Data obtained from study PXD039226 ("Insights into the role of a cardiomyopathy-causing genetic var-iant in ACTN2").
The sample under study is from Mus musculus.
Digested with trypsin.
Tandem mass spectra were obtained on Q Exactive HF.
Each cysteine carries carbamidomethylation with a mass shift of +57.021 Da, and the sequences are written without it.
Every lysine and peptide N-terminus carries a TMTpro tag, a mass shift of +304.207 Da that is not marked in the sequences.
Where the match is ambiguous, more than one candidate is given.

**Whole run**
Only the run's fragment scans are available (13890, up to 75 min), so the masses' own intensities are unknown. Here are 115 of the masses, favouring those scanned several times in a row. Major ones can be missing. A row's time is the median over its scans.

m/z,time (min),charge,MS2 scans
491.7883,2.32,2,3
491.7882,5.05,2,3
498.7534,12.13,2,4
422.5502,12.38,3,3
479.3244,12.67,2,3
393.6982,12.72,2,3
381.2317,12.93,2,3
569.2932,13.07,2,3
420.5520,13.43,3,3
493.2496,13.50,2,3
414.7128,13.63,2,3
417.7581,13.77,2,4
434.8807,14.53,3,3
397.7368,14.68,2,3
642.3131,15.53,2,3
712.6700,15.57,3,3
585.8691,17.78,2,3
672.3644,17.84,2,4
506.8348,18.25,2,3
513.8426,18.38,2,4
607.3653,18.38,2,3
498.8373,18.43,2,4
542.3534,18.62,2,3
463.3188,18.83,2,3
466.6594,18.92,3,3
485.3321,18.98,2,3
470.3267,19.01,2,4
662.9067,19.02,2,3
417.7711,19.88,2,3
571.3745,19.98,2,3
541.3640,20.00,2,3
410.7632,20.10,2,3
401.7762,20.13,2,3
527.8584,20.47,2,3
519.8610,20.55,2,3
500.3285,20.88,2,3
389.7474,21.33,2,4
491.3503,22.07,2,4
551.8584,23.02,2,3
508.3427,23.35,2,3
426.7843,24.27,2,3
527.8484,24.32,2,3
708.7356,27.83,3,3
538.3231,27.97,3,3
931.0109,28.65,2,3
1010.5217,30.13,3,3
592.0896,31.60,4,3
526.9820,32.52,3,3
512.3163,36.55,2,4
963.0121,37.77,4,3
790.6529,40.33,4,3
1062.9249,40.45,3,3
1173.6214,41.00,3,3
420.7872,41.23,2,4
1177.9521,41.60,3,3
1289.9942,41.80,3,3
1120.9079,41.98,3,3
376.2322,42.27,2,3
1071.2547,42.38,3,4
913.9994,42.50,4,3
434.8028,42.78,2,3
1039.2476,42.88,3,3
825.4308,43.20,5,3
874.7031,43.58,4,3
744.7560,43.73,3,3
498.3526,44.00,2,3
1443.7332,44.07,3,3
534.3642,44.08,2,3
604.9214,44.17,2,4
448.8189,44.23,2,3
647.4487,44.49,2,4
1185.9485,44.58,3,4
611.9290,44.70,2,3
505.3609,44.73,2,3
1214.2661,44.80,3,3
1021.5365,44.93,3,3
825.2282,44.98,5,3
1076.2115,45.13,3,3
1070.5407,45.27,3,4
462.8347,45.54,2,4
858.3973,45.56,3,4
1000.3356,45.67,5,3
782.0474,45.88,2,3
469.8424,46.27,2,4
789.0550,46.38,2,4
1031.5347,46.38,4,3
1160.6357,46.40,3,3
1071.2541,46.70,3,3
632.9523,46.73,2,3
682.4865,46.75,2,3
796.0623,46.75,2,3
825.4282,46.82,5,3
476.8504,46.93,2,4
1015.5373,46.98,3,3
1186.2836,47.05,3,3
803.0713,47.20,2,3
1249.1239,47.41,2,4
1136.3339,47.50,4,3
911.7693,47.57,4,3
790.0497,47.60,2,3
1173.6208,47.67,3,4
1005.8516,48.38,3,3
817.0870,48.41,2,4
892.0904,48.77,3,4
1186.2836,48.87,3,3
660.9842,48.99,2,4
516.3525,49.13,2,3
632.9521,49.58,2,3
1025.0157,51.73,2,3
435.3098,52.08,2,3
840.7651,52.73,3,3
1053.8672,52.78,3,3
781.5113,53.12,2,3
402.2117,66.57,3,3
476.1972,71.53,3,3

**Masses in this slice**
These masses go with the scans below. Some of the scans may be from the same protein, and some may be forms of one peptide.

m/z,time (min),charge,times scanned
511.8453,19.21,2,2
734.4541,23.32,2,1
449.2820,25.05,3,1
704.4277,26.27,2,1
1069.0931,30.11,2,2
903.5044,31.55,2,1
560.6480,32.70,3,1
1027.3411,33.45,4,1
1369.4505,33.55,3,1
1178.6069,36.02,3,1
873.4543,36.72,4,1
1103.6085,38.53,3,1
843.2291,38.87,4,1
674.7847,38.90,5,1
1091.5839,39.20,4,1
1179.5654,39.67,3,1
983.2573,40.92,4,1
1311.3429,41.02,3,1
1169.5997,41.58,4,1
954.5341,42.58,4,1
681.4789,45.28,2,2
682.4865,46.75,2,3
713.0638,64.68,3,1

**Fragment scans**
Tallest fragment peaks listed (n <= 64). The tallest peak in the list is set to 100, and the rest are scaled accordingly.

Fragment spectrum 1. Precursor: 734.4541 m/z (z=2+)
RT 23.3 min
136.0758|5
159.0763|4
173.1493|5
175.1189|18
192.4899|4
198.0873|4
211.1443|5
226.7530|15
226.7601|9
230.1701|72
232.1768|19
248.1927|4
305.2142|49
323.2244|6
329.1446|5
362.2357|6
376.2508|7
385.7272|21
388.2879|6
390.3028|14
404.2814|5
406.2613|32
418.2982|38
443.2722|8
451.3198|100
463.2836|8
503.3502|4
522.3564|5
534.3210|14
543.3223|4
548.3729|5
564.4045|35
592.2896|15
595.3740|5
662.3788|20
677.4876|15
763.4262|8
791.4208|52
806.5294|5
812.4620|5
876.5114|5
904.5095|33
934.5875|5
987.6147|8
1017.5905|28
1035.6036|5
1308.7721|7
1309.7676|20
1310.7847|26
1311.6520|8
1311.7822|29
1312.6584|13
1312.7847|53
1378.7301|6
Candidate: TGAQELLK, probability 99%
Protein: Gelsolin (Gsn, P13020)
What each peak is:
cleaved tag	305.2142
AQE internal	329.1446
b1	406.2613
y1	451.3198
b2	463.2836
b3	534.3210
y2	564.4045
b4	662.3788
y3	677.4876
a5	763.4262
b5	791.4208
y4	806.5294
a6	876.5114
b6	904.5095
y5	934.5875
y6-H2O	987.6147
b7	1017.5905

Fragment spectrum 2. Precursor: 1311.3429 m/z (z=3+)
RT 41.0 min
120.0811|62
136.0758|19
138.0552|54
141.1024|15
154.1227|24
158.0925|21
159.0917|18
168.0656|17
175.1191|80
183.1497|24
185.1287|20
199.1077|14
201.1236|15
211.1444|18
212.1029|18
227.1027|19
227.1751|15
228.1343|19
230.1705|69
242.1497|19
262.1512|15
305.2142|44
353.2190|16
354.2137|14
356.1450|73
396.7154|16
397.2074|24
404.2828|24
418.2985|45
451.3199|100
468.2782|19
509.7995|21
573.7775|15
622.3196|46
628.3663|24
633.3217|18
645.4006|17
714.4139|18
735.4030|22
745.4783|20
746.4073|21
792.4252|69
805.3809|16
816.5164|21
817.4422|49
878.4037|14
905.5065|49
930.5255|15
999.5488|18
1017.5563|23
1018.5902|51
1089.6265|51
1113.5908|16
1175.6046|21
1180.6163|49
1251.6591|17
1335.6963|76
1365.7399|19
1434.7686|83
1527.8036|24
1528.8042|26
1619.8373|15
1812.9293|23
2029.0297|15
Candidate: MGELGLLAMDVPEELSGAGLDYLAYSIALEEISR with an M+2 precursor, probability 99%
Protein: Short-chain specific acyl-CoA dehydrogenase, mitochondrial (Acads, Q07417)
What each peak is:
imm(Y)	136.0758
y1-NH3	158.0925
y1	175.1191
LA internal	185.1287
PE-CO internal	199.1077
LS internal	201.1236
PE internal	227.1027
LL internal	227.1751
AGL internal	242.1497
y2	262.1512
cleaved tag	305.2142
PEE internal	356.1450
b3	622.3196
y5	633.3217
b4	735.4030
y6	746.4073
b5	792.4252
y7	817.4422
b6	905.5065
y8	930.5255
y9-H2O	999.5488
y9	1017.5563
b7	1018.5902
b8	1089.6265
y10	1180.6163
y11	1251.6591
b10	1335.6963
b11	1434.7686
y13	1527.8036
y13 isotope	1528.8042
y16	1812.9293
b17-H2O	2029.0297

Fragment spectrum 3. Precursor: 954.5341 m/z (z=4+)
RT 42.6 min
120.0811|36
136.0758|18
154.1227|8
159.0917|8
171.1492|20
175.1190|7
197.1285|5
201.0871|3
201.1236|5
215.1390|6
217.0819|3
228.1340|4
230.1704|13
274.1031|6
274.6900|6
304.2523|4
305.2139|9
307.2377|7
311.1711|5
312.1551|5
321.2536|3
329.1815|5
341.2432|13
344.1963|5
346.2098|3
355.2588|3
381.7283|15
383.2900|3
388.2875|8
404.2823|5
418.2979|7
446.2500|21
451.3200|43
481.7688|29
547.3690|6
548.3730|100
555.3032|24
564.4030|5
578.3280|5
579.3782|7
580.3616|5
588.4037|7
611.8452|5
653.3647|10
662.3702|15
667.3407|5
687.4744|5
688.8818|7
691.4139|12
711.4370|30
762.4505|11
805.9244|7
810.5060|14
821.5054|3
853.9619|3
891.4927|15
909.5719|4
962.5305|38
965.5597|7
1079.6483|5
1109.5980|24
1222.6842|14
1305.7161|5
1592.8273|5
Candidate: ICLAEAFLTADTILNTLQNISEGLVVYPK, probability 90%
Protein: Adenylosuccinate lyase (Adsl, P54822)
What each peak is:
imm(F)	120.0811
imm(Y)	136.0758
LT-H2O internal	197.1285
AE internal	201.0871
IS internal	201.1236
LT internal	215.1390
DT internal	217.0819
LN internal	228.1340
SEG internal	274.1031
y2 2+	274.6900
cleaved tag	305.2139
LNT-H2O internal	311.1711
LNT internal	329.1815
b1	418.2979
y1	451.3200
y2	548.3730
b2	578.3280
b3	691.4139
y3	711.4370
b4	762.4505
y4	810.5060
b5	891.4927
y5	909.5719
b6	962.5305
b7	1109.5980
b8	1222.6842
b9-H2O	1305.7161
b12-H2O	1592.8273
Probable co-eluting peptide: VIAVYDLGGGTFDISILEIQK, charge 3, m/z 953.88; its peaks: y2 579.3782, b3 588.4037, b4 687.4744, y4 821.5054, b6 965.5597

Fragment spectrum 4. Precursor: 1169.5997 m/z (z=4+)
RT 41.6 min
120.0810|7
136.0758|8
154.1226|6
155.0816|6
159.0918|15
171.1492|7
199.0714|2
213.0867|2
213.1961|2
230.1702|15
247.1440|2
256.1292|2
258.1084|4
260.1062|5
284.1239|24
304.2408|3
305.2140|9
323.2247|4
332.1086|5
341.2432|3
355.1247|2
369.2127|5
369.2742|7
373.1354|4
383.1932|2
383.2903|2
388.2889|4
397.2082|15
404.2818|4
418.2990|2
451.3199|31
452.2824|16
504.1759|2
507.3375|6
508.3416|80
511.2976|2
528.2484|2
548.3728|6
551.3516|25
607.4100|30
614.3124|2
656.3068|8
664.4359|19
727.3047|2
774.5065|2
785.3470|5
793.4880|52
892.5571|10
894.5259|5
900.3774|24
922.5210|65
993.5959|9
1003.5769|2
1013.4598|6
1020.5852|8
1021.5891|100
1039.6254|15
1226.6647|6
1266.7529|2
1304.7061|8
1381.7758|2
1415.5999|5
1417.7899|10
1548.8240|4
Candidate: FVIEEVPGELMQEDLATDDVMLLDTWDQVFVWVGK, probability 90%
Protein: Gelsolin (Gsn, P13020)
What each peak is:
imm(F)	120.0810
PG internal	155.0816
imm(W)	159.0918
VF internal	247.1440
QE internal	258.1084
MQ internal	260.1062
PGE internal	284.1239
cleaved tag	305.2140
TDD internal	332.1086
QED-H2O internal	355.1247
QED internal	373.1354
EVPG internal	383.1932
PGEL internal	397.2082
y1	451.3199
b1	452.2824
MQED internal	504.1759
y2	508.3416
PGELM internal	528.2484
b2	551.3516
y3	607.4100
PGELMQ internal	656.3068
b3	664.4359
y5	892.5571
a5	894.5259
b5	922.5210
a6	993.5959
b6-H2O	1003.5769
b6	1021.5891
y6	1039.6254
y8	1266.7529
b9	1304.7061
y9	1381.7758
b10	1417.7899
b11	1548.8240

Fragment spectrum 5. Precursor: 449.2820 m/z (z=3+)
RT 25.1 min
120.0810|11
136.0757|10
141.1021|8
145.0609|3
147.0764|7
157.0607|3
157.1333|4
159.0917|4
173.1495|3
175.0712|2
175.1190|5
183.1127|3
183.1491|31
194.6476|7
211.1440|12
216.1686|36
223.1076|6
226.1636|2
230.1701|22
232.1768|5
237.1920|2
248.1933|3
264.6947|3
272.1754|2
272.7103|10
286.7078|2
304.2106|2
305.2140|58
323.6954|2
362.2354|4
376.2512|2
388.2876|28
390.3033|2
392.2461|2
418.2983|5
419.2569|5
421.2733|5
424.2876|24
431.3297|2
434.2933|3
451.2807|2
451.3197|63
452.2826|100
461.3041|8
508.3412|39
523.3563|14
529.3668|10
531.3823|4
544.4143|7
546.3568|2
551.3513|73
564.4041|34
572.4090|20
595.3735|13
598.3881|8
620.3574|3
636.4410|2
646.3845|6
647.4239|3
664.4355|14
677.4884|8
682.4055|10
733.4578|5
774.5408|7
Candidate: FVLSSGK, probability 99%
Protein: Calreticulin (Calr, P14211)
What each peak is:
imm(F)	120.0810
SG internal	145.0609
SS-CO internal	147.0764
SS-H2O internal	157.0607
SS internal	175.0712
y1 2+	226.1636
cleaved tag	305.2140
a1	424.2876
y1-NH3	434.2933
y1	451.3197
b1	452.2826
y2	508.3412
a2	523.3563
b2	551.3513
y3	595.3735
a3	636.4410
b3	664.4355
y4	682.4055
b4-H2O	733.4578

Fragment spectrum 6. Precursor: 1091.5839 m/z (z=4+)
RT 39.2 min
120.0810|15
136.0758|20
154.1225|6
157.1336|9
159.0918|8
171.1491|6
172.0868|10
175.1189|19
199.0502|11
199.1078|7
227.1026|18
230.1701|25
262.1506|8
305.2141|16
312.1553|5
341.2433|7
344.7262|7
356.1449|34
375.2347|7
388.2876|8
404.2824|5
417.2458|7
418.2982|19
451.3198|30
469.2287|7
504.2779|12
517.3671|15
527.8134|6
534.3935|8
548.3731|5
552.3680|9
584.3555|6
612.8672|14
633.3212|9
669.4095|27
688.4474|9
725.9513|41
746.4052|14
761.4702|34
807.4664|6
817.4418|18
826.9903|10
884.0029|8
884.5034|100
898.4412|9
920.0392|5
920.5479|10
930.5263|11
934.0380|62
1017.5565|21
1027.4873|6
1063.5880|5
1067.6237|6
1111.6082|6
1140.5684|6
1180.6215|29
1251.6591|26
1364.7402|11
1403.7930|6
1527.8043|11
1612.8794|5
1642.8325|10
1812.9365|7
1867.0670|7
Candidate: KMGELGLLAMDVPEELSGAGLDYLAYSIALEEISR with an M+1 precursor, probability 99%
Protein: Short-chain specific acyl-CoA dehydrogenase, mitochondrial (Acads, Q07417)
What each peak is:
imm(Y)	136.0758
y1	175.1189
PE-CO internal	199.1078
PE internal	227.1026
y2	262.1506
cleaved tag	305.2141
DVP internal	312.1553
PEE internal	356.1449
y3	375.2347
PEEL internal	469.2287
y4	504.2779
b4 2+	527.8134
b5 2+	584.3555
b6 2+	612.8672
y5	633.3212
b7 2+	669.4095
b8 2+	725.9513
y6	746.4052
b9 2+	761.4702
y7	817.4418
b10 2+	826.9903
b11 2+	884.5034
y8	930.5263
b12 2+	934.0380
y9	1017.5565
b15 2+	1111.6082
y10	1180.6215
y11	1251.6591
y12	1364.7402
y13	1527.8043
y14	1642.8325
y16	1812.9365
b12	1867.0670

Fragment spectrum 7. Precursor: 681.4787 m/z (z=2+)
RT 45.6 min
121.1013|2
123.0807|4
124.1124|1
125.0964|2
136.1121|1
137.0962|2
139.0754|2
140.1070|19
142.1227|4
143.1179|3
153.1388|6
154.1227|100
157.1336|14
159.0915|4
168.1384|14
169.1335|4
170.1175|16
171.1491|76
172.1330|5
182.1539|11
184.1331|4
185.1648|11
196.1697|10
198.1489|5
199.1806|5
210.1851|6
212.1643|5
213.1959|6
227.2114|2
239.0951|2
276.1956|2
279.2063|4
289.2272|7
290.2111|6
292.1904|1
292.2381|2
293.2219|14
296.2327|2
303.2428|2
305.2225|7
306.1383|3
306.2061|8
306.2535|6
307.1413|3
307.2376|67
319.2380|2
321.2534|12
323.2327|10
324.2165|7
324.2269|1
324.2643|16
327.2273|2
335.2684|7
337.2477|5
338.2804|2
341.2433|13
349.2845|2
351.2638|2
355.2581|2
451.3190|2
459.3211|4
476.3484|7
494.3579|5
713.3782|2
Candidate: none found

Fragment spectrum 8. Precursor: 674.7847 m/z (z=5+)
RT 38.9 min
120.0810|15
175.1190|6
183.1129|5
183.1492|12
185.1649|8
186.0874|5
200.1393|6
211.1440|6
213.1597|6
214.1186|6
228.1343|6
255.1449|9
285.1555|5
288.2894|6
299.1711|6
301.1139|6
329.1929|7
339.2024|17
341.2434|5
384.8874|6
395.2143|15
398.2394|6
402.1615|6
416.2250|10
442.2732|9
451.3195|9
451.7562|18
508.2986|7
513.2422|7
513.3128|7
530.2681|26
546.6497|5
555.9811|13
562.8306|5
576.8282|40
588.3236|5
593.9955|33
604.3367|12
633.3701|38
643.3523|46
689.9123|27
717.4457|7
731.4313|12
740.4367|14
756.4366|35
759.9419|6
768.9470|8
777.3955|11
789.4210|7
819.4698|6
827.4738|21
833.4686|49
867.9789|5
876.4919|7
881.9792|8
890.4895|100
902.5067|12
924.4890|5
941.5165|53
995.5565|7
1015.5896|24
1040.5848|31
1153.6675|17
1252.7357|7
Candidate: HAFEIIHLLTGENPLQVLVNAIINSGPR, probability 99%
Protein: Small ribosomal subunit protein uS7 (Rps5, P97461)
What each peak is:
imm(F)	120.0810
y1	175.1190
PL-CO internal	183.1492
VL-CO internal	185.1649
NA internal	186.0874
QV-CO internal	200.1393
PL internal	211.1440
VL internal	213.1597
VN internal	214.1186
QV internal	228.1343
y2-NH3	255.1449
VNA internal	285.1555
NAI internal	299.1711
GEN internal	301.1139
y3	329.1929
PLQ internal	339.2024
b7 3+	384.8874
b4 2+	395.2143
LVNA internal	398.2394
TGEN internal	402.1615
y4	416.2250
b1	442.2732
b5 2+	451.7562
b6 2+	508.2986
y5-NH3	513.2422
b2	513.3128
y5	530.2681
b12 3+	555.9811
b7 2+	576.8282
b13 3+	593.9955
b8 2+	633.3701
y6	643.3523
b9 2+	689.9123
b10-H2O 2+	731.4313
b10 2+	740.4367
y7	756.4366
b11-H2O 2+	759.9419
b11 2+	768.9470
b4	789.4210
y8	827.4738
b12 2+	833.4686
b13-NH3 2+	881.9792
b13 2+	890.4895
b5	902.5067
y9-NH3	924.4890
y9	941.5165
b15 2+	995.5565
b6	1015.5896
y10	1040.5848
y11	1153.6675
y12	1252.7357

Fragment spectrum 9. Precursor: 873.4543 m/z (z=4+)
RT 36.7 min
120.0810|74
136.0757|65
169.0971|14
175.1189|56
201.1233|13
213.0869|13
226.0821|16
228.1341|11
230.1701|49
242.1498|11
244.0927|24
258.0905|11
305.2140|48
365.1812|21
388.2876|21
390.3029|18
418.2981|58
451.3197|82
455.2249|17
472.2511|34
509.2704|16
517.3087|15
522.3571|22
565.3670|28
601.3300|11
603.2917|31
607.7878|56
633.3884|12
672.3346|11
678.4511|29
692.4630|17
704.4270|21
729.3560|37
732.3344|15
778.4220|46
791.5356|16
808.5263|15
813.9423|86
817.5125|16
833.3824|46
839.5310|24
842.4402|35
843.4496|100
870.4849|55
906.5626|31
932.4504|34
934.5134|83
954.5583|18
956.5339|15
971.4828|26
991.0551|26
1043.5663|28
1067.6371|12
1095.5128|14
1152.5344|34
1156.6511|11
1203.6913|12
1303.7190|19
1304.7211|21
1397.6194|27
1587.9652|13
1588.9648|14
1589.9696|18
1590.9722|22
Candidate: LAASEAATAISHQAIQILGGMGYVTEMPAER, probability 99%
Protein: Short-chain specific acyl-CoA dehydrogenase, mitochondrial (Acads, Q07417)
What each peak is:
imm(Y)	136.0757
y1	175.1189
LGG internal	228.1341
cleaved tag	305.2140
a1	390.3029
b1	418.2981
y4-NH3	455.2249
y4	472.2511
y5	603.2917
y6	732.3344
b13 2+	778.4220
b14 2+	813.9423
y7	833.3824
b15 2+	870.4849
y8	932.4504
b16 2+	934.5134
b17 2+	991.0551
y9	1095.5128
y10	1152.5344
b10	1203.6913
y13	1397.6194

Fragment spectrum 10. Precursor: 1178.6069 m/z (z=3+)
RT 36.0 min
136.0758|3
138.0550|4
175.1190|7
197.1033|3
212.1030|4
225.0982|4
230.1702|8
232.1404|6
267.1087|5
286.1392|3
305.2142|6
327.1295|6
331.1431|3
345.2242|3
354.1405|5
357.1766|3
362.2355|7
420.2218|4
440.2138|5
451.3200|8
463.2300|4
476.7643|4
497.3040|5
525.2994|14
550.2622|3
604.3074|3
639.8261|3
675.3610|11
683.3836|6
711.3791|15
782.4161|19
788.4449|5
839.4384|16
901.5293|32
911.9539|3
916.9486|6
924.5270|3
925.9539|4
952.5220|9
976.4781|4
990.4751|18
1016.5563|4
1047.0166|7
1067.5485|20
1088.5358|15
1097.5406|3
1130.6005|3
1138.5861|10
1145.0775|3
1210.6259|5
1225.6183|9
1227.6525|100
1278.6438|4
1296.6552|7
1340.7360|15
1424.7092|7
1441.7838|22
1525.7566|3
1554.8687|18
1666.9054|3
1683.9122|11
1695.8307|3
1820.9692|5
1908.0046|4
Candidate: GYWAGLDASAQTTSHELTIPNDLIGCIIGR, probability 99%
Protein: Poly(rC)-binding protein 2 (Pcbp2, Q61990)
What each peak is:
imm(Y)	136.0758
y1	175.1190
SH-CO internal	197.1033
PN internal	212.1030
SH internal	225.0982
y2	232.1404
HE internal	267.1087
GLD internal	286.1392
cleaved tag	305.2142
PND internal	327.1295
IGC internal	331.1431
y3	345.2242
SHE internal	354.1405
AGLD internal	357.1766
b1	362.2355
IPND internal	440.2138
a2	497.3040
b2	525.2994
y6	675.3610
a3	683.3836
b3	711.3791
b4	782.4161
y7	788.4449
b5	839.4384
y8	901.5293
b15-H2O 2+	916.9486
a6	924.5270
b15 2+	925.9539
b6	952.5220
b16 2+	990.4751
y9	1016.5563
b17 2+	1047.0166
b7	1067.5485
b18-H2O 2+	1088.5358
b18 2+	1097.5406
y10	1130.6005
b8	1138.5861
b19-H2O 2+	1145.0775
y11-NH3	1210.6259
b9	1225.6183
y11	1227.6525
b10-H2O	1278.6438
b10	1296.6552
y12	1340.7360
b11	1424.7092
y13	1441.7838
b12	1525.7566
y14	1554.8687
y15	1683.9122
b14-H2O	1695.8307
y16	1820.9692
y17	1908.0046

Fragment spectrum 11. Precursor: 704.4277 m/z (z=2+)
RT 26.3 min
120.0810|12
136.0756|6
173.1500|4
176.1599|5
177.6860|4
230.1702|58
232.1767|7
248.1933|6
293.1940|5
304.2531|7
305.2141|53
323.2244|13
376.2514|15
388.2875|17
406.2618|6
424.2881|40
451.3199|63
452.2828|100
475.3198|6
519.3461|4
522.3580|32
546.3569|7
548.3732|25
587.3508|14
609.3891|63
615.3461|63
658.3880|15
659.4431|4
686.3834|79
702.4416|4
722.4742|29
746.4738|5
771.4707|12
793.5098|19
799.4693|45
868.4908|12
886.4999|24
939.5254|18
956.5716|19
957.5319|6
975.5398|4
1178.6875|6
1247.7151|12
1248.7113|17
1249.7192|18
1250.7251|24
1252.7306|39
Candidate: FYALSAK, probability 99%
Protein: Calreticulin (Calr, P14211)
What each peak is:
imm(F)	120.0810
imm(Y)	136.0756
cleaved tag	305.2141
a1	424.2881
y1	451.3199
b1	452.2828
y2	522.3580
a2	587.3508
y3	609.3891
b2	615.3461
a3	658.3880
b3	686.3834
y4	722.4742
a4	771.4707
y5	793.5098
b4	799.4693
b5-H2O	868.4908
b5	886.4999
b6-H2O	939.5254
y6	956.5716
b6	957.5319

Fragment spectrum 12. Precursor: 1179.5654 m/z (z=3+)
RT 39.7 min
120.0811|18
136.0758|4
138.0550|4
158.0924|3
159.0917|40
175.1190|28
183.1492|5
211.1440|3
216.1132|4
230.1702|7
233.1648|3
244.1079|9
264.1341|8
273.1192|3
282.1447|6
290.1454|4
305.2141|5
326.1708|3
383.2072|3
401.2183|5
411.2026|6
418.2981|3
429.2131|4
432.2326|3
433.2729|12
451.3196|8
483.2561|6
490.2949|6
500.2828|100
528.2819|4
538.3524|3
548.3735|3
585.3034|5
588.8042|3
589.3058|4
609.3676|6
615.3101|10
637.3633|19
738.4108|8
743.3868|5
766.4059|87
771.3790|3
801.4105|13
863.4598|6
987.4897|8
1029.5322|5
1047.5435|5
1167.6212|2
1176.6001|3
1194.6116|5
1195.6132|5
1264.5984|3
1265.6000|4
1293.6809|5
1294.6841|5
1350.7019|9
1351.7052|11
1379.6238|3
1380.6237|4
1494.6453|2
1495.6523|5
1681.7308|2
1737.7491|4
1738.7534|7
Candidate: QGFEPPSFVGWFLGWDDNYWSVDPLDR with an M+3 precursor, probability 99%
Protein: Gelsolin (Gsn, P13020)
What each peak is:
imm(F)	120.0811
imm(Y)	136.0758
y1-NH3	158.0924
imm(W)	159.0917
y1	175.1190
PL-CO internal	183.1492
PL internal	211.1440
GW-CO internal	216.1132
GW internal	244.1079
PPS-H2O internal	264.1341
y2-NH3	273.1192
PPS internal	282.1447
y2	290.1454
cleaved tag	305.2141
DPL internal	326.1708
PPSF internal	429.2131
b1	433.2729
y4-NH3	483.2561
b2	490.2949
y4	500.2828
PPSFV internal	528.2819
PPSFVG internal	585.3034
a3	609.3676
y5	615.3101
b3	637.3633
a4	738.4108
b4	766.4059
y7	801.4105
b5	863.4598
y8	987.4897
b7-H2O	1029.5322
b7	1047.5435
b8-H2O	1176.6001
b8	1194.6116
b8 isotope	1195.6132
y10	1264.5984
y10 isotope	1265.6000
b9	1293.6809
b9 isotope	1294.6841
b10	1350.7019
b10 isotope	1351.7052
y11	1379.6238
y11 isotope	1380.6237
y12	1494.6453
y12 isotope	1495.6523
y14	1737.7491
y14 isotope	1738.7534

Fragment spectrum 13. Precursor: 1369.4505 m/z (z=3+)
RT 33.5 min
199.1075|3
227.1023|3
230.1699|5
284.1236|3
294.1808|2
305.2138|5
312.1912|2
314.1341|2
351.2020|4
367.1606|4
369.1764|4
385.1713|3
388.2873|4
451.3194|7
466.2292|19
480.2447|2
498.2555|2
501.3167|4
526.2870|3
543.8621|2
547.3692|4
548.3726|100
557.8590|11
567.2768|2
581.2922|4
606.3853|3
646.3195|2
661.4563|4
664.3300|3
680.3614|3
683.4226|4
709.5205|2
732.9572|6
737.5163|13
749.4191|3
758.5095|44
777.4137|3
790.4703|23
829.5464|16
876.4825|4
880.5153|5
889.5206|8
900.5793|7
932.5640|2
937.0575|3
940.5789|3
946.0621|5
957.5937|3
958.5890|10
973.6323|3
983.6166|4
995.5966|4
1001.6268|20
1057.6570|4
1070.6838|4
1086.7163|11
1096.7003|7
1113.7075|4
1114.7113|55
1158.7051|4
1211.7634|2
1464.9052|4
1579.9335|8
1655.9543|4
Candidate: KYTLPPGVDPTLVSSSLSPEGTLTVEAPLPK, probability 99%
Protein: Heat shock protein beta-1 (Hspb1, P14602)
What each peak is:
PT internal	199.1075
PE internal	227.1023
PEG internal	284.1236
TLP-H2O internal	294.1808
cleaved tag	305.2138
TLP internal	312.1912
DPT internal	314.1341
PPGV internal	351.2020
PGVD internal	369.1764
PEGT internal	385.1713
y1	451.3194
PPGVD internal	466.2292
PEGTL internal	498.2555
b3 2+	501.3167
y2	548.3726
b4 2+	557.8590
PGVDPT internal	567.2768
b5 2+	606.3853
y3	661.4563
b7 2+	683.4226
a1	709.5205
b8 2+	732.9572
b1	737.5163
y4	758.5095
b9 2+	790.4703
y5	829.5464
b11-H2O 2+	880.5153
b11 2+	889.5206
b2	900.5793
b12-H2O 2+	937.0575
y6-H2O	940.5789
b12 2+	946.0621
y6	958.5890
a3	973.6323
b3-H2O	983.6166
b13 2+	995.5966
b3	1001.6268
y7	1057.6570
a4	1086.7163
b4-H2O	1096.7003
b4	1114.7113
y8	1158.7051
b5	1211.7634
b8	1464.9052
b9	1579.9335
y13	1655.9543

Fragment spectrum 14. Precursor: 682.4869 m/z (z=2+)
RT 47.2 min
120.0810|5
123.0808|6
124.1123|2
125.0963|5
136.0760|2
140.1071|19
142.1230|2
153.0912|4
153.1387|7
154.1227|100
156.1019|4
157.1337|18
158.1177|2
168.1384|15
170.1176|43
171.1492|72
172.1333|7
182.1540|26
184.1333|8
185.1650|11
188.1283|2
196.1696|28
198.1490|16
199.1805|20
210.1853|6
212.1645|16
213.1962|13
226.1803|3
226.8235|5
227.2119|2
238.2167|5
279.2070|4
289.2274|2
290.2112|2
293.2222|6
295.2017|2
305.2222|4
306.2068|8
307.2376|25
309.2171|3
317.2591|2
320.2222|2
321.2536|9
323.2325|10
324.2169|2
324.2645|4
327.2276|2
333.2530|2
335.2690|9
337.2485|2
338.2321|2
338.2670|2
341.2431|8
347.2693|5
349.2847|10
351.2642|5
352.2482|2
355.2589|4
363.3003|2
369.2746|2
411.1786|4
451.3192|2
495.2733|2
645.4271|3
Candidate: no confident match

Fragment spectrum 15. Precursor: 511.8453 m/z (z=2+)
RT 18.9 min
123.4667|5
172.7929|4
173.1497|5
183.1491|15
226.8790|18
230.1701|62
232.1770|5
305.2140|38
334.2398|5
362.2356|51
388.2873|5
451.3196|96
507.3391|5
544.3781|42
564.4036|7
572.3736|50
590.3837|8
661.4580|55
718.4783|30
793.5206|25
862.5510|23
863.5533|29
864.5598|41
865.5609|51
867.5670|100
Candidate: no confident match

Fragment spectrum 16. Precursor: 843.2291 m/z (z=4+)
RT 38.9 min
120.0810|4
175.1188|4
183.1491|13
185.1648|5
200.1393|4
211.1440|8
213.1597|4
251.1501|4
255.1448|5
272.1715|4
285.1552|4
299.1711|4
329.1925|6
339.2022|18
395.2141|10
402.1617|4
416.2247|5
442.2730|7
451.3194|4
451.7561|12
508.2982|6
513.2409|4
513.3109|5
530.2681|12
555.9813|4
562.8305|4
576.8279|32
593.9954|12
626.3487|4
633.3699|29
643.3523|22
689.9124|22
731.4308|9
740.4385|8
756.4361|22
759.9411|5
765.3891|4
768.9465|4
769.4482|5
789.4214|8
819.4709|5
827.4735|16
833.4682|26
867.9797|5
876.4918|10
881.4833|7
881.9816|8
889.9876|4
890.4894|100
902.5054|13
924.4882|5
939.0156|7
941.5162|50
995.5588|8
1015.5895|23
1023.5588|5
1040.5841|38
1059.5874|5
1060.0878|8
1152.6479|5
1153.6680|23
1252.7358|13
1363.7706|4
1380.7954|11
Same neutral mass as scan 8, at another charge and at about the same time. Recurring here: that scan's y5, y6, y7, y8, y9, y10, y11 and y12.
Candidate: HAFEIIHLLTGENPLQVLVNAIINSGPR, probability 99%
Protein: Small ribosomal subunit protein uS7 (Rps5, P97461)
What each peak is:
imm(F)	120.0810
y1	175.1188
PL-CO internal	183.1491
VL-CO internal	185.1648
PL internal	211.1440
VL internal	213.1597
IH internal	251.1501
y2-NH3	255.1448
y2	272.1715
VNA internal	285.1552
NAI internal	299.1711
y3	329.1925
PLQ internal	339.2022
b4 2+	395.2141
TGEN internal	402.1617
y4	416.2247
b1	442.2730
b5 2+	451.7561
b6 2+	508.2982
y5-NH3	513.2409
b2	513.3109
y5	530.2681
b12 3+	555.9813
b7 2+	576.8279
b13 3+	593.9954
b14 3+	626.3487
b8 2+	633.3699
y6	643.3523
b9 2+	689.9124
b10-H2O 2+	731.4308
b10 2+	740.4385
y7	756.4361
b11-H2O 2+	759.9411
b11 2+	768.9465
b11 2+ isotope	769.4482
b4	789.4214
y8	827.4735
b12 2+	833.4682
b13-H2O 2+	881.4833
b13-NH3 2+	881.9816
b13 2+	890.4894
b5	902.5054
y9-NH3	924.4882
b14 2+	939.0156
y9	941.5162
b15 2+	995.5588
b6	1015.5895
y10-NH3	1023.5588
y10	1040.5841
b16 2+	1059.5874
b16 2+ isotope	1060.0878
b7	1152.6479
y11	1153.6680
y12	1252.7358
y13-NH3	1363.7706
y13	1380.7954

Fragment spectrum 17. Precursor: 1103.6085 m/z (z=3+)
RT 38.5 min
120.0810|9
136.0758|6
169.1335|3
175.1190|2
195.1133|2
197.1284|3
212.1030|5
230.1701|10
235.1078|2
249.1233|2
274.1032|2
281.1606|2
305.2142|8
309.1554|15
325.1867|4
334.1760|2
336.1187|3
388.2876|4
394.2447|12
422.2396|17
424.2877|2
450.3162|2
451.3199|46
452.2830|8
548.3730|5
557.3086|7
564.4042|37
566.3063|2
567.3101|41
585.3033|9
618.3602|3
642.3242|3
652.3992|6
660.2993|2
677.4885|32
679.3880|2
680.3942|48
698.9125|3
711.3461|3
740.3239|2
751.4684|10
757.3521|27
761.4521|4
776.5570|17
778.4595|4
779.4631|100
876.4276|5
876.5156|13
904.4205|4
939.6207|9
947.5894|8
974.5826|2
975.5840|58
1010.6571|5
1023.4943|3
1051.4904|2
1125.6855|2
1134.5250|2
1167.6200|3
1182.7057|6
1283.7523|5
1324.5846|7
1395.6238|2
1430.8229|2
Candidate: FDLVPVPPNLYGDFFTGDAYVILK, probability 99%
Protein: Gelsolin (Gsn, P13020)
What each peak is:
imm(F)	120.0810
imm(Y)	136.0758
VP-CO internal	169.1335
PP internal	195.1133
VP internal	197.1284
PN internal	212.1030
AY internal	235.1078
FT internal	249.1233
TGD internal	274.1032
cleaved tag	305.2142
PPN internal	309.1554
PNL internal	325.1867
LYG internal	334.1760
YGD internal	336.1187
PPNL internal	422.2396
a1	424.2877
y1	451.3199
b1	452.2830
y2	564.4042
b2	567.3101
PPNLY internal	585.3033
PVPPNL internal	618.3602
PPNLYG internal	642.3242
a3	652.3992
PNLYGD internal	660.2993
y3	677.4885
b3	680.3942
a4	751.4684
b4-H2O	761.4521
y4	776.5570
b4	779.4631
b5	876.5156
y5	939.6207
a6	947.5894
b6	975.5840
y6	1010.6571
y7	1125.6855
y18 2+	1167.6200
y8	1182.7057
y10	1430.8229

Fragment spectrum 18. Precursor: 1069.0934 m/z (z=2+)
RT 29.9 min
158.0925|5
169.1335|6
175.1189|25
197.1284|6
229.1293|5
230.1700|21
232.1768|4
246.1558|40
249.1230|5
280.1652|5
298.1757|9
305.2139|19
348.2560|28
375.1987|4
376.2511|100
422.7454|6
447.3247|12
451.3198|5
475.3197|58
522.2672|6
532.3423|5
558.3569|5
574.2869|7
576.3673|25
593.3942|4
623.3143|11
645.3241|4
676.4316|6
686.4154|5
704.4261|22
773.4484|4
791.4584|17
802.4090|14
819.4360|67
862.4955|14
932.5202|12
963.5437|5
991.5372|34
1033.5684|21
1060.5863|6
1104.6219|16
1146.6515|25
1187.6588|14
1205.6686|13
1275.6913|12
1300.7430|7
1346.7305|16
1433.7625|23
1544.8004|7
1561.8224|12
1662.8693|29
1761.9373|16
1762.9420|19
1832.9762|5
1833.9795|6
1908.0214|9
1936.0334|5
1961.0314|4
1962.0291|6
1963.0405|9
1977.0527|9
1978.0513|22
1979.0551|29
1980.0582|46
Candidate: AVTQSAEITIPVTFEAR, probability 99%
Protein: Heat shock protein beta-1 (Hspb1, P14602)
What each peak is:
y1-NH3	158.0925
PV-CO internal	169.1335
y1	175.1189
PV internal	197.1284
y2-NH3	229.1293
y2	246.1558
TF internal	249.1230
PVT-H2O internal	280.1652
PVT internal	298.1757
cleaved tag	305.2139
a1	348.2560
y3	375.1987
b1	376.2511
a2	447.3247
b2	475.3197
y4	522.2672
b3-H2O	558.3569
PVTFE internal	574.2869
b3	576.3673
y5	623.3143
PVTFEA internal	645.3241
a4	676.4316
b4-H2O	686.4154
b4	704.4261
b5-H2O	773.4484
b5	791.4584
y7-NH3	802.4090
y7	819.4360
b6	862.4955
y8	932.5202
a7	963.5437
b7	991.5372
y9	1033.5684
parent-NH3 2+	1060.5863
b8	1104.6219
y10	1146.6515
b9-H2O	1187.6588
b9	1205.6686
y11	1275.6913
b10-H2O	1300.7430
y12	1346.7305
y13	1433.7625
y14-NH3	1544.8004
y14	1561.8224
y15	1662.8693
y16	1761.9373
y16 isotope	1762.9420

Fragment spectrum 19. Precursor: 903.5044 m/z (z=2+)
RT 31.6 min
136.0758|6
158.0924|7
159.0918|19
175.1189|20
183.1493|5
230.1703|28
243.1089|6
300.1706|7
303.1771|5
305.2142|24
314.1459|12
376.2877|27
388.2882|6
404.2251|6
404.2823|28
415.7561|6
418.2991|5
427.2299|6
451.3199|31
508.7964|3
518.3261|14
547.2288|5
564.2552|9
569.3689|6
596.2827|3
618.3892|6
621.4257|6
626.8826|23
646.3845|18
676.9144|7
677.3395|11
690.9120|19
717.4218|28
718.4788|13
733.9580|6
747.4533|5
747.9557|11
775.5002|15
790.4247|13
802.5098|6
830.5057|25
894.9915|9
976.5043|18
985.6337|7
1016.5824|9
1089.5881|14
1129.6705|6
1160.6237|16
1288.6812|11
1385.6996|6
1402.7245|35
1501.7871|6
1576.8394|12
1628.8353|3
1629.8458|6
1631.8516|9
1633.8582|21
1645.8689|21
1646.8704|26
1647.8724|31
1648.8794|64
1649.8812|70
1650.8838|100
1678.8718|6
Candidate: VNQAIWLLCTGAR, probability 99%
Protein: Small ribosomal subunit protein uS7 (Rps5, P97461)
What each peak is:
y1-NH3	158.0924
imm(W)	159.0918
y1	175.1189
y3	303.1771
cleaved tag	305.2142
NQA internal	314.1459
a1	376.2877
y4	404.2251
b1	404.2823
NQAI internal	427.2299
b2	518.3261
y5-NH3	547.2288
y5	564.2552
a3	618.3892
b3	646.3845
y6	677.3395
b4	717.4218
y7	790.4247
a5	802.5098
b5	830.5057
parent-NH3 2+	894.9915
y8	976.5043
b6	1016.5824
y9	1089.5881
b7	1129.6705
y10	1160.6237
y11	1288.6812
y12-NH3	1385.6996
y12	1402.7245

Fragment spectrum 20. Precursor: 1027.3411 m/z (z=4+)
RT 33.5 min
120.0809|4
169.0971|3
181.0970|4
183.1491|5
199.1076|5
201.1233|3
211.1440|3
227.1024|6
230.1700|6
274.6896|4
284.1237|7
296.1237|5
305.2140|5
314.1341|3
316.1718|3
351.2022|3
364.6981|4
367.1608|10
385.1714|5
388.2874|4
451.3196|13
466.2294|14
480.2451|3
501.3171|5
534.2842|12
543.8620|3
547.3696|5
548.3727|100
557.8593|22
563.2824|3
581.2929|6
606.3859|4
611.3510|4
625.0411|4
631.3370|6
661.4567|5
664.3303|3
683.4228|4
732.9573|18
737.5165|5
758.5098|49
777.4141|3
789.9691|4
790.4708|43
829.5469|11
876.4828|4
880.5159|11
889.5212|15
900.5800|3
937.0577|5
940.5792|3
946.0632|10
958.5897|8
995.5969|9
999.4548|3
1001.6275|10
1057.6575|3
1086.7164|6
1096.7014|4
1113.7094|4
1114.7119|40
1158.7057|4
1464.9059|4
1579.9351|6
Same neutral mass as scan 13, in a different charge state and at about the same time. Recurring here: scan 13's y1, y2, y3, y4, y5, y6, y7 and y8.
Candidate: KYTLPPGVDPTLVSSSLSPEGTLTVEAPLPK, probability 99%
Protein: Heat shock protein beta-1 (Hspb1, P14602)
What each peak is:
AP internal	169.0971
PT-H2O internal	181.0970
LP-CO internal	183.1491
PT internal	199.1076
SL internal	201.1233
LP internal	211.1440
PE internal	227.1024
y2 2+	274.6896
PEG internal	284.1237
DPT-H2O internal	296.1237
cleaved tag	305.2140
DPT internal	314.1341
PPGV internal	351.2022
PEGT internal	385.1714
y1	451.3196
PPGVD internal	466.2294
b3 2+	501.3171
y2	548.3727
b4 2+	557.8593
PPGVDP internal	563.2824
b5 2+	606.3859
y3	661.4567
b7 2+	683.4228
b8 2+	732.9573
b1	737.5165
y4	758.5098
b9 2+	790.4708
y5	829.5469
b11-H2O 2+	880.5159
b11 2+	889.5212
b2	900.5800
b12-H2O 2+	937.0577
y6-H2O	940.5792
b12 2+	946.0632
y6	958.5897
b13 2+	995.5969
b3	1001.6275
y7	1057.6575
a4	1086.7164
b4-H2O	1096.7014
b4	1114.7119
y8	1158.7057
b8	1464.9059
b9	1579.9351

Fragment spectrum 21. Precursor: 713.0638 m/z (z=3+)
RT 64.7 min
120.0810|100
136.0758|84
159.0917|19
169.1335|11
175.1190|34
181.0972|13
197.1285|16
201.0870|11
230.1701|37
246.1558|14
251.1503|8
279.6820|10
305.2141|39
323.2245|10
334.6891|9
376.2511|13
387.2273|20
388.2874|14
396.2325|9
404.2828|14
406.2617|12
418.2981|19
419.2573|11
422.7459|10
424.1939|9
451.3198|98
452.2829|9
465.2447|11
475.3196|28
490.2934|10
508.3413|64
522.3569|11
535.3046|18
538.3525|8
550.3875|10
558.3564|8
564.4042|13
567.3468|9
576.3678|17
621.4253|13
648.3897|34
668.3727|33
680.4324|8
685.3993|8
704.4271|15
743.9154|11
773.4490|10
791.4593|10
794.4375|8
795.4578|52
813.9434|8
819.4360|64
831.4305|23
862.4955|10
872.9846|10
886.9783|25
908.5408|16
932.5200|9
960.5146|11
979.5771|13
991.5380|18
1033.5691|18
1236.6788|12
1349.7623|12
The same neutral mass as scan 18, at another charge, but 35 min later. Shared peaks include scan 18's b5, b6, b7, y1, y2, y7, y8 and y9.
Candidate: AVTQSAEITIPVTFEAR, probability 99%
Protein: Heat shock protein beta-1 (Hspb1, P14602)
What each peak is:
imm(F)	120.0810
y1	175.1190
y2	246.1558
cleaved tag	305.2141
b1	376.2511
b2	475.3196
b3-H2O	558.3564
b3	576.3678
b4	704.4271
b5-H2O	773.4490
b5	791.4593
y7	819.4360
b6	862.4955
y8	932.5200
b7	991.5380
y9	1033.5691

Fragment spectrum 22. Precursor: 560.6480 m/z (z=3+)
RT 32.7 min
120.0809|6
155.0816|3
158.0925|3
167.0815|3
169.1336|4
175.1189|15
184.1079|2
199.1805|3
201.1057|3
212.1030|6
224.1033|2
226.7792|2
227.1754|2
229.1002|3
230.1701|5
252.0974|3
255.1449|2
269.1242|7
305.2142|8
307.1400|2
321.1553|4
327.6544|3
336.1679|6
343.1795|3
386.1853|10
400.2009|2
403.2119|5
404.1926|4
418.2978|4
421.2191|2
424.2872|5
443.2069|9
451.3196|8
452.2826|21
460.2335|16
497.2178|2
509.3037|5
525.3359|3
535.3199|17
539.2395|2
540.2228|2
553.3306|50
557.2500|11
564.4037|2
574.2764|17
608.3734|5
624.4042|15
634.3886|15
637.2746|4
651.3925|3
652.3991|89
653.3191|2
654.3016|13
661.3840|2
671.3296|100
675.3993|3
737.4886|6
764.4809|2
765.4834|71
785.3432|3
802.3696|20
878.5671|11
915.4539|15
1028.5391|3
Candidate: FTVLLMPNGPMR, probability 99%
Protein: Proliferation-associated protein 2G4 (Pa2g4, P50580)
What each peak is:
imm(F)	120.0809
GP internal	155.0816
y1-NH3	158.0925
y1	175.1189
PN-CO internal	184.1079
LL-CO internal	199.1805
MP-CO internal	201.1057
PN internal	212.1030
LL internal	227.1754
MP internal	229.1002
PNG internal	269.1242
cleaved tag	305.2142
y6-NH3 2+	327.6544
y6 2+	336.1679
y3-NH3	386.1853
y3	403.2119
a1	424.2872
y4-NH3	443.2069
b1	452.2826
y4	460.2335
PNGPM internal	497.2178
a2	525.3359
b2-H2O	535.3199
b2	553.3306
y5-NH3	557.2500
y5	574.2764
a3	624.4042
b3-H2O	634.3886
b3	652.3991
y6-NH3	654.3016
y6	671.3296
a4	737.4886
b4	765.4834
y7-NH3	785.3432
y7	802.3696
b5	878.5671
y8	915.4539
y9	1028.5391

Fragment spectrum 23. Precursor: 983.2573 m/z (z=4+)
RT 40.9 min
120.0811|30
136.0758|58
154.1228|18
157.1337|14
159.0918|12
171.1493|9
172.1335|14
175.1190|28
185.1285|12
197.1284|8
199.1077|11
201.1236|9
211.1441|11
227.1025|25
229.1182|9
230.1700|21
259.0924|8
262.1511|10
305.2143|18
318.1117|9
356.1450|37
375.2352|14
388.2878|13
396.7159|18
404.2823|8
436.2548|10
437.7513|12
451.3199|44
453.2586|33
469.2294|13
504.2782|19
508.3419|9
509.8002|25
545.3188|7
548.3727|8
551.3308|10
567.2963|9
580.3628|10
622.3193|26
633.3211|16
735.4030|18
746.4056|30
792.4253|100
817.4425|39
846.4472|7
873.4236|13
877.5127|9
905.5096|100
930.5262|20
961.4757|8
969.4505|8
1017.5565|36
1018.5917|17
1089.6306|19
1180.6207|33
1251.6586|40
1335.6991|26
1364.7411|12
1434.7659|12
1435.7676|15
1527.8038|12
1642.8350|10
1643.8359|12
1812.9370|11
Candidate: MGELGLLAMDVPEELSGAGLDYLAYSIALEEISR, probability 99%
Protein: Short-chain specific acyl-CoA dehydrogenase, mitochondrial (Acads, Q07417)
What each peak is:
imm(Y)	136.0758
LA-CO internal	157.1337
y1	175.1190
LA internal	185.1285
VP internal	197.1284
PE-CO internal	199.1077
LS internal	201.1236
PE internal	227.1025
LD internal	229.1182
EE internal	259.0924
y2	262.1511
cleaved tag	305.2143
AMD internal	318.1117
PEE internal	356.1450
y3	375.2352
b1	436.2548
PEEL internal	469.2294
y4	504.2782
b3	622.3193
y5	633.3211
b4	735.4030
y6	746.4056
b5	792.4253
y7	817.4425
a6	877.5127
b6	905.5096
y8	930.5262
y9	1017.5565
b7	1018.5917
b8	1089.6306
y10	1180.6207
y11	1251.6586
b10	1335.6991
y12	1364.7411
b11	1434.7659
b11 isotope	1435.7676
y13	1527.8038
y14	1642.8350
y14 isotope	1643.8359
y16	1812.9370

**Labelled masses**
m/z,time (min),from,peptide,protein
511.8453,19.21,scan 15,unknown,-
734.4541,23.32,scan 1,TGAQELLK,Gsn
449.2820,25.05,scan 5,FVLSSGK,Calr
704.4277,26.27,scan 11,FYALSAK,Calr
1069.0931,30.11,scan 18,AVTQSAEITIPVTFEAR,Hspb1
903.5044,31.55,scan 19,VNQAIWLLCTGAR,Rps5
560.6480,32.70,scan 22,FTVLLMPNGPMR,Pa2g4
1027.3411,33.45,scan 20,KYTLPPGVDPTLVSSSLSPEGTLTVEAPLPK,Hspb1
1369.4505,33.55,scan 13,KYTLPPGVDPTLVSSSLSPEGTLTVEAPLPK,Hspb1
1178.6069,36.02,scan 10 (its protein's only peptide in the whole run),GYWAGLDASAQTTSHELTIPNDLIGCIIGR,Pcbp2 (rests on one peptide)
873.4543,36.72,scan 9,LAASEAATAISHQAIQILGGMGYVTEMPAER,Acads
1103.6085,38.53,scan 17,FDLVPVPPNLYGDFFTGDAYVILK,Gsn
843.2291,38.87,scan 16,HAFEIIHLLTGENPLQVLVNAIINSGPR,Rps5
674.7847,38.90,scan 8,HAFEIIHLLTGENPLQVLVNAIINSGPR,Rps5
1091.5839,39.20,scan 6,KMGELGLLAMDVPEELSGAGLDYLAYSIALEEISR with an M+1 precursor,Acads
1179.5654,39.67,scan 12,QGFEPPSFVGWFLGWDDNYWSVDPLDR with an M+3 precursor,Gsn
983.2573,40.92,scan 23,MGELGLLAMDVPEELSGAGLDYLAYSIALEEISR,Acads
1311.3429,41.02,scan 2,MGELGLLAMDVPEELSGAGLDYLAYSIALEEISR with an M+2 precursor,Acads
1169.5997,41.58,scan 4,FVIEEVPGELMQEDLATDDVMLLDTWDQVFVWVGK,Gsn
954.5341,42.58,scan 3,ICLAEAFLTADTILNTLQNISEGLVVYPK,Adsl
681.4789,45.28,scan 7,unknown,-
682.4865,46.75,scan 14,unknown,-
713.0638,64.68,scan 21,AVTQSAEITIPVTFEAR,Hspb1

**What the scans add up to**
- Scans 1, 4, 12 and 17: 4 peptides of Gelsolin (Gsn, P13020). These scans cover residues 74-97, 614-621, 677-711 and 747-773 of its 780 residues.
- Scans 2, 6, 9 and 23: 3 peptides of Short-chain specific acyl-CoA dehydrogenase, mitochondrial (Acads, Q07417). These scans cover residues 73-107 and 350-380 of its 412 residues.
- Scans 5 and 11: 2 peptides of Calreticulin (Calr, P14211). These scans cover residues 49-55 and 74-80 of its 416 residues.
- Scans 8, 16 and 19: 2 peptides of Small ribosomal subunit protein uS7 (Rps5, P97461). These scans cover residues 95-122 and 147-159 of its 204 residues.
- Scans 13, 18, 20 and 21: 2 peptides of Heat shock protein beta-1 (Hspb1, P14602). These scans cover residues 145-192 of its 209 residues.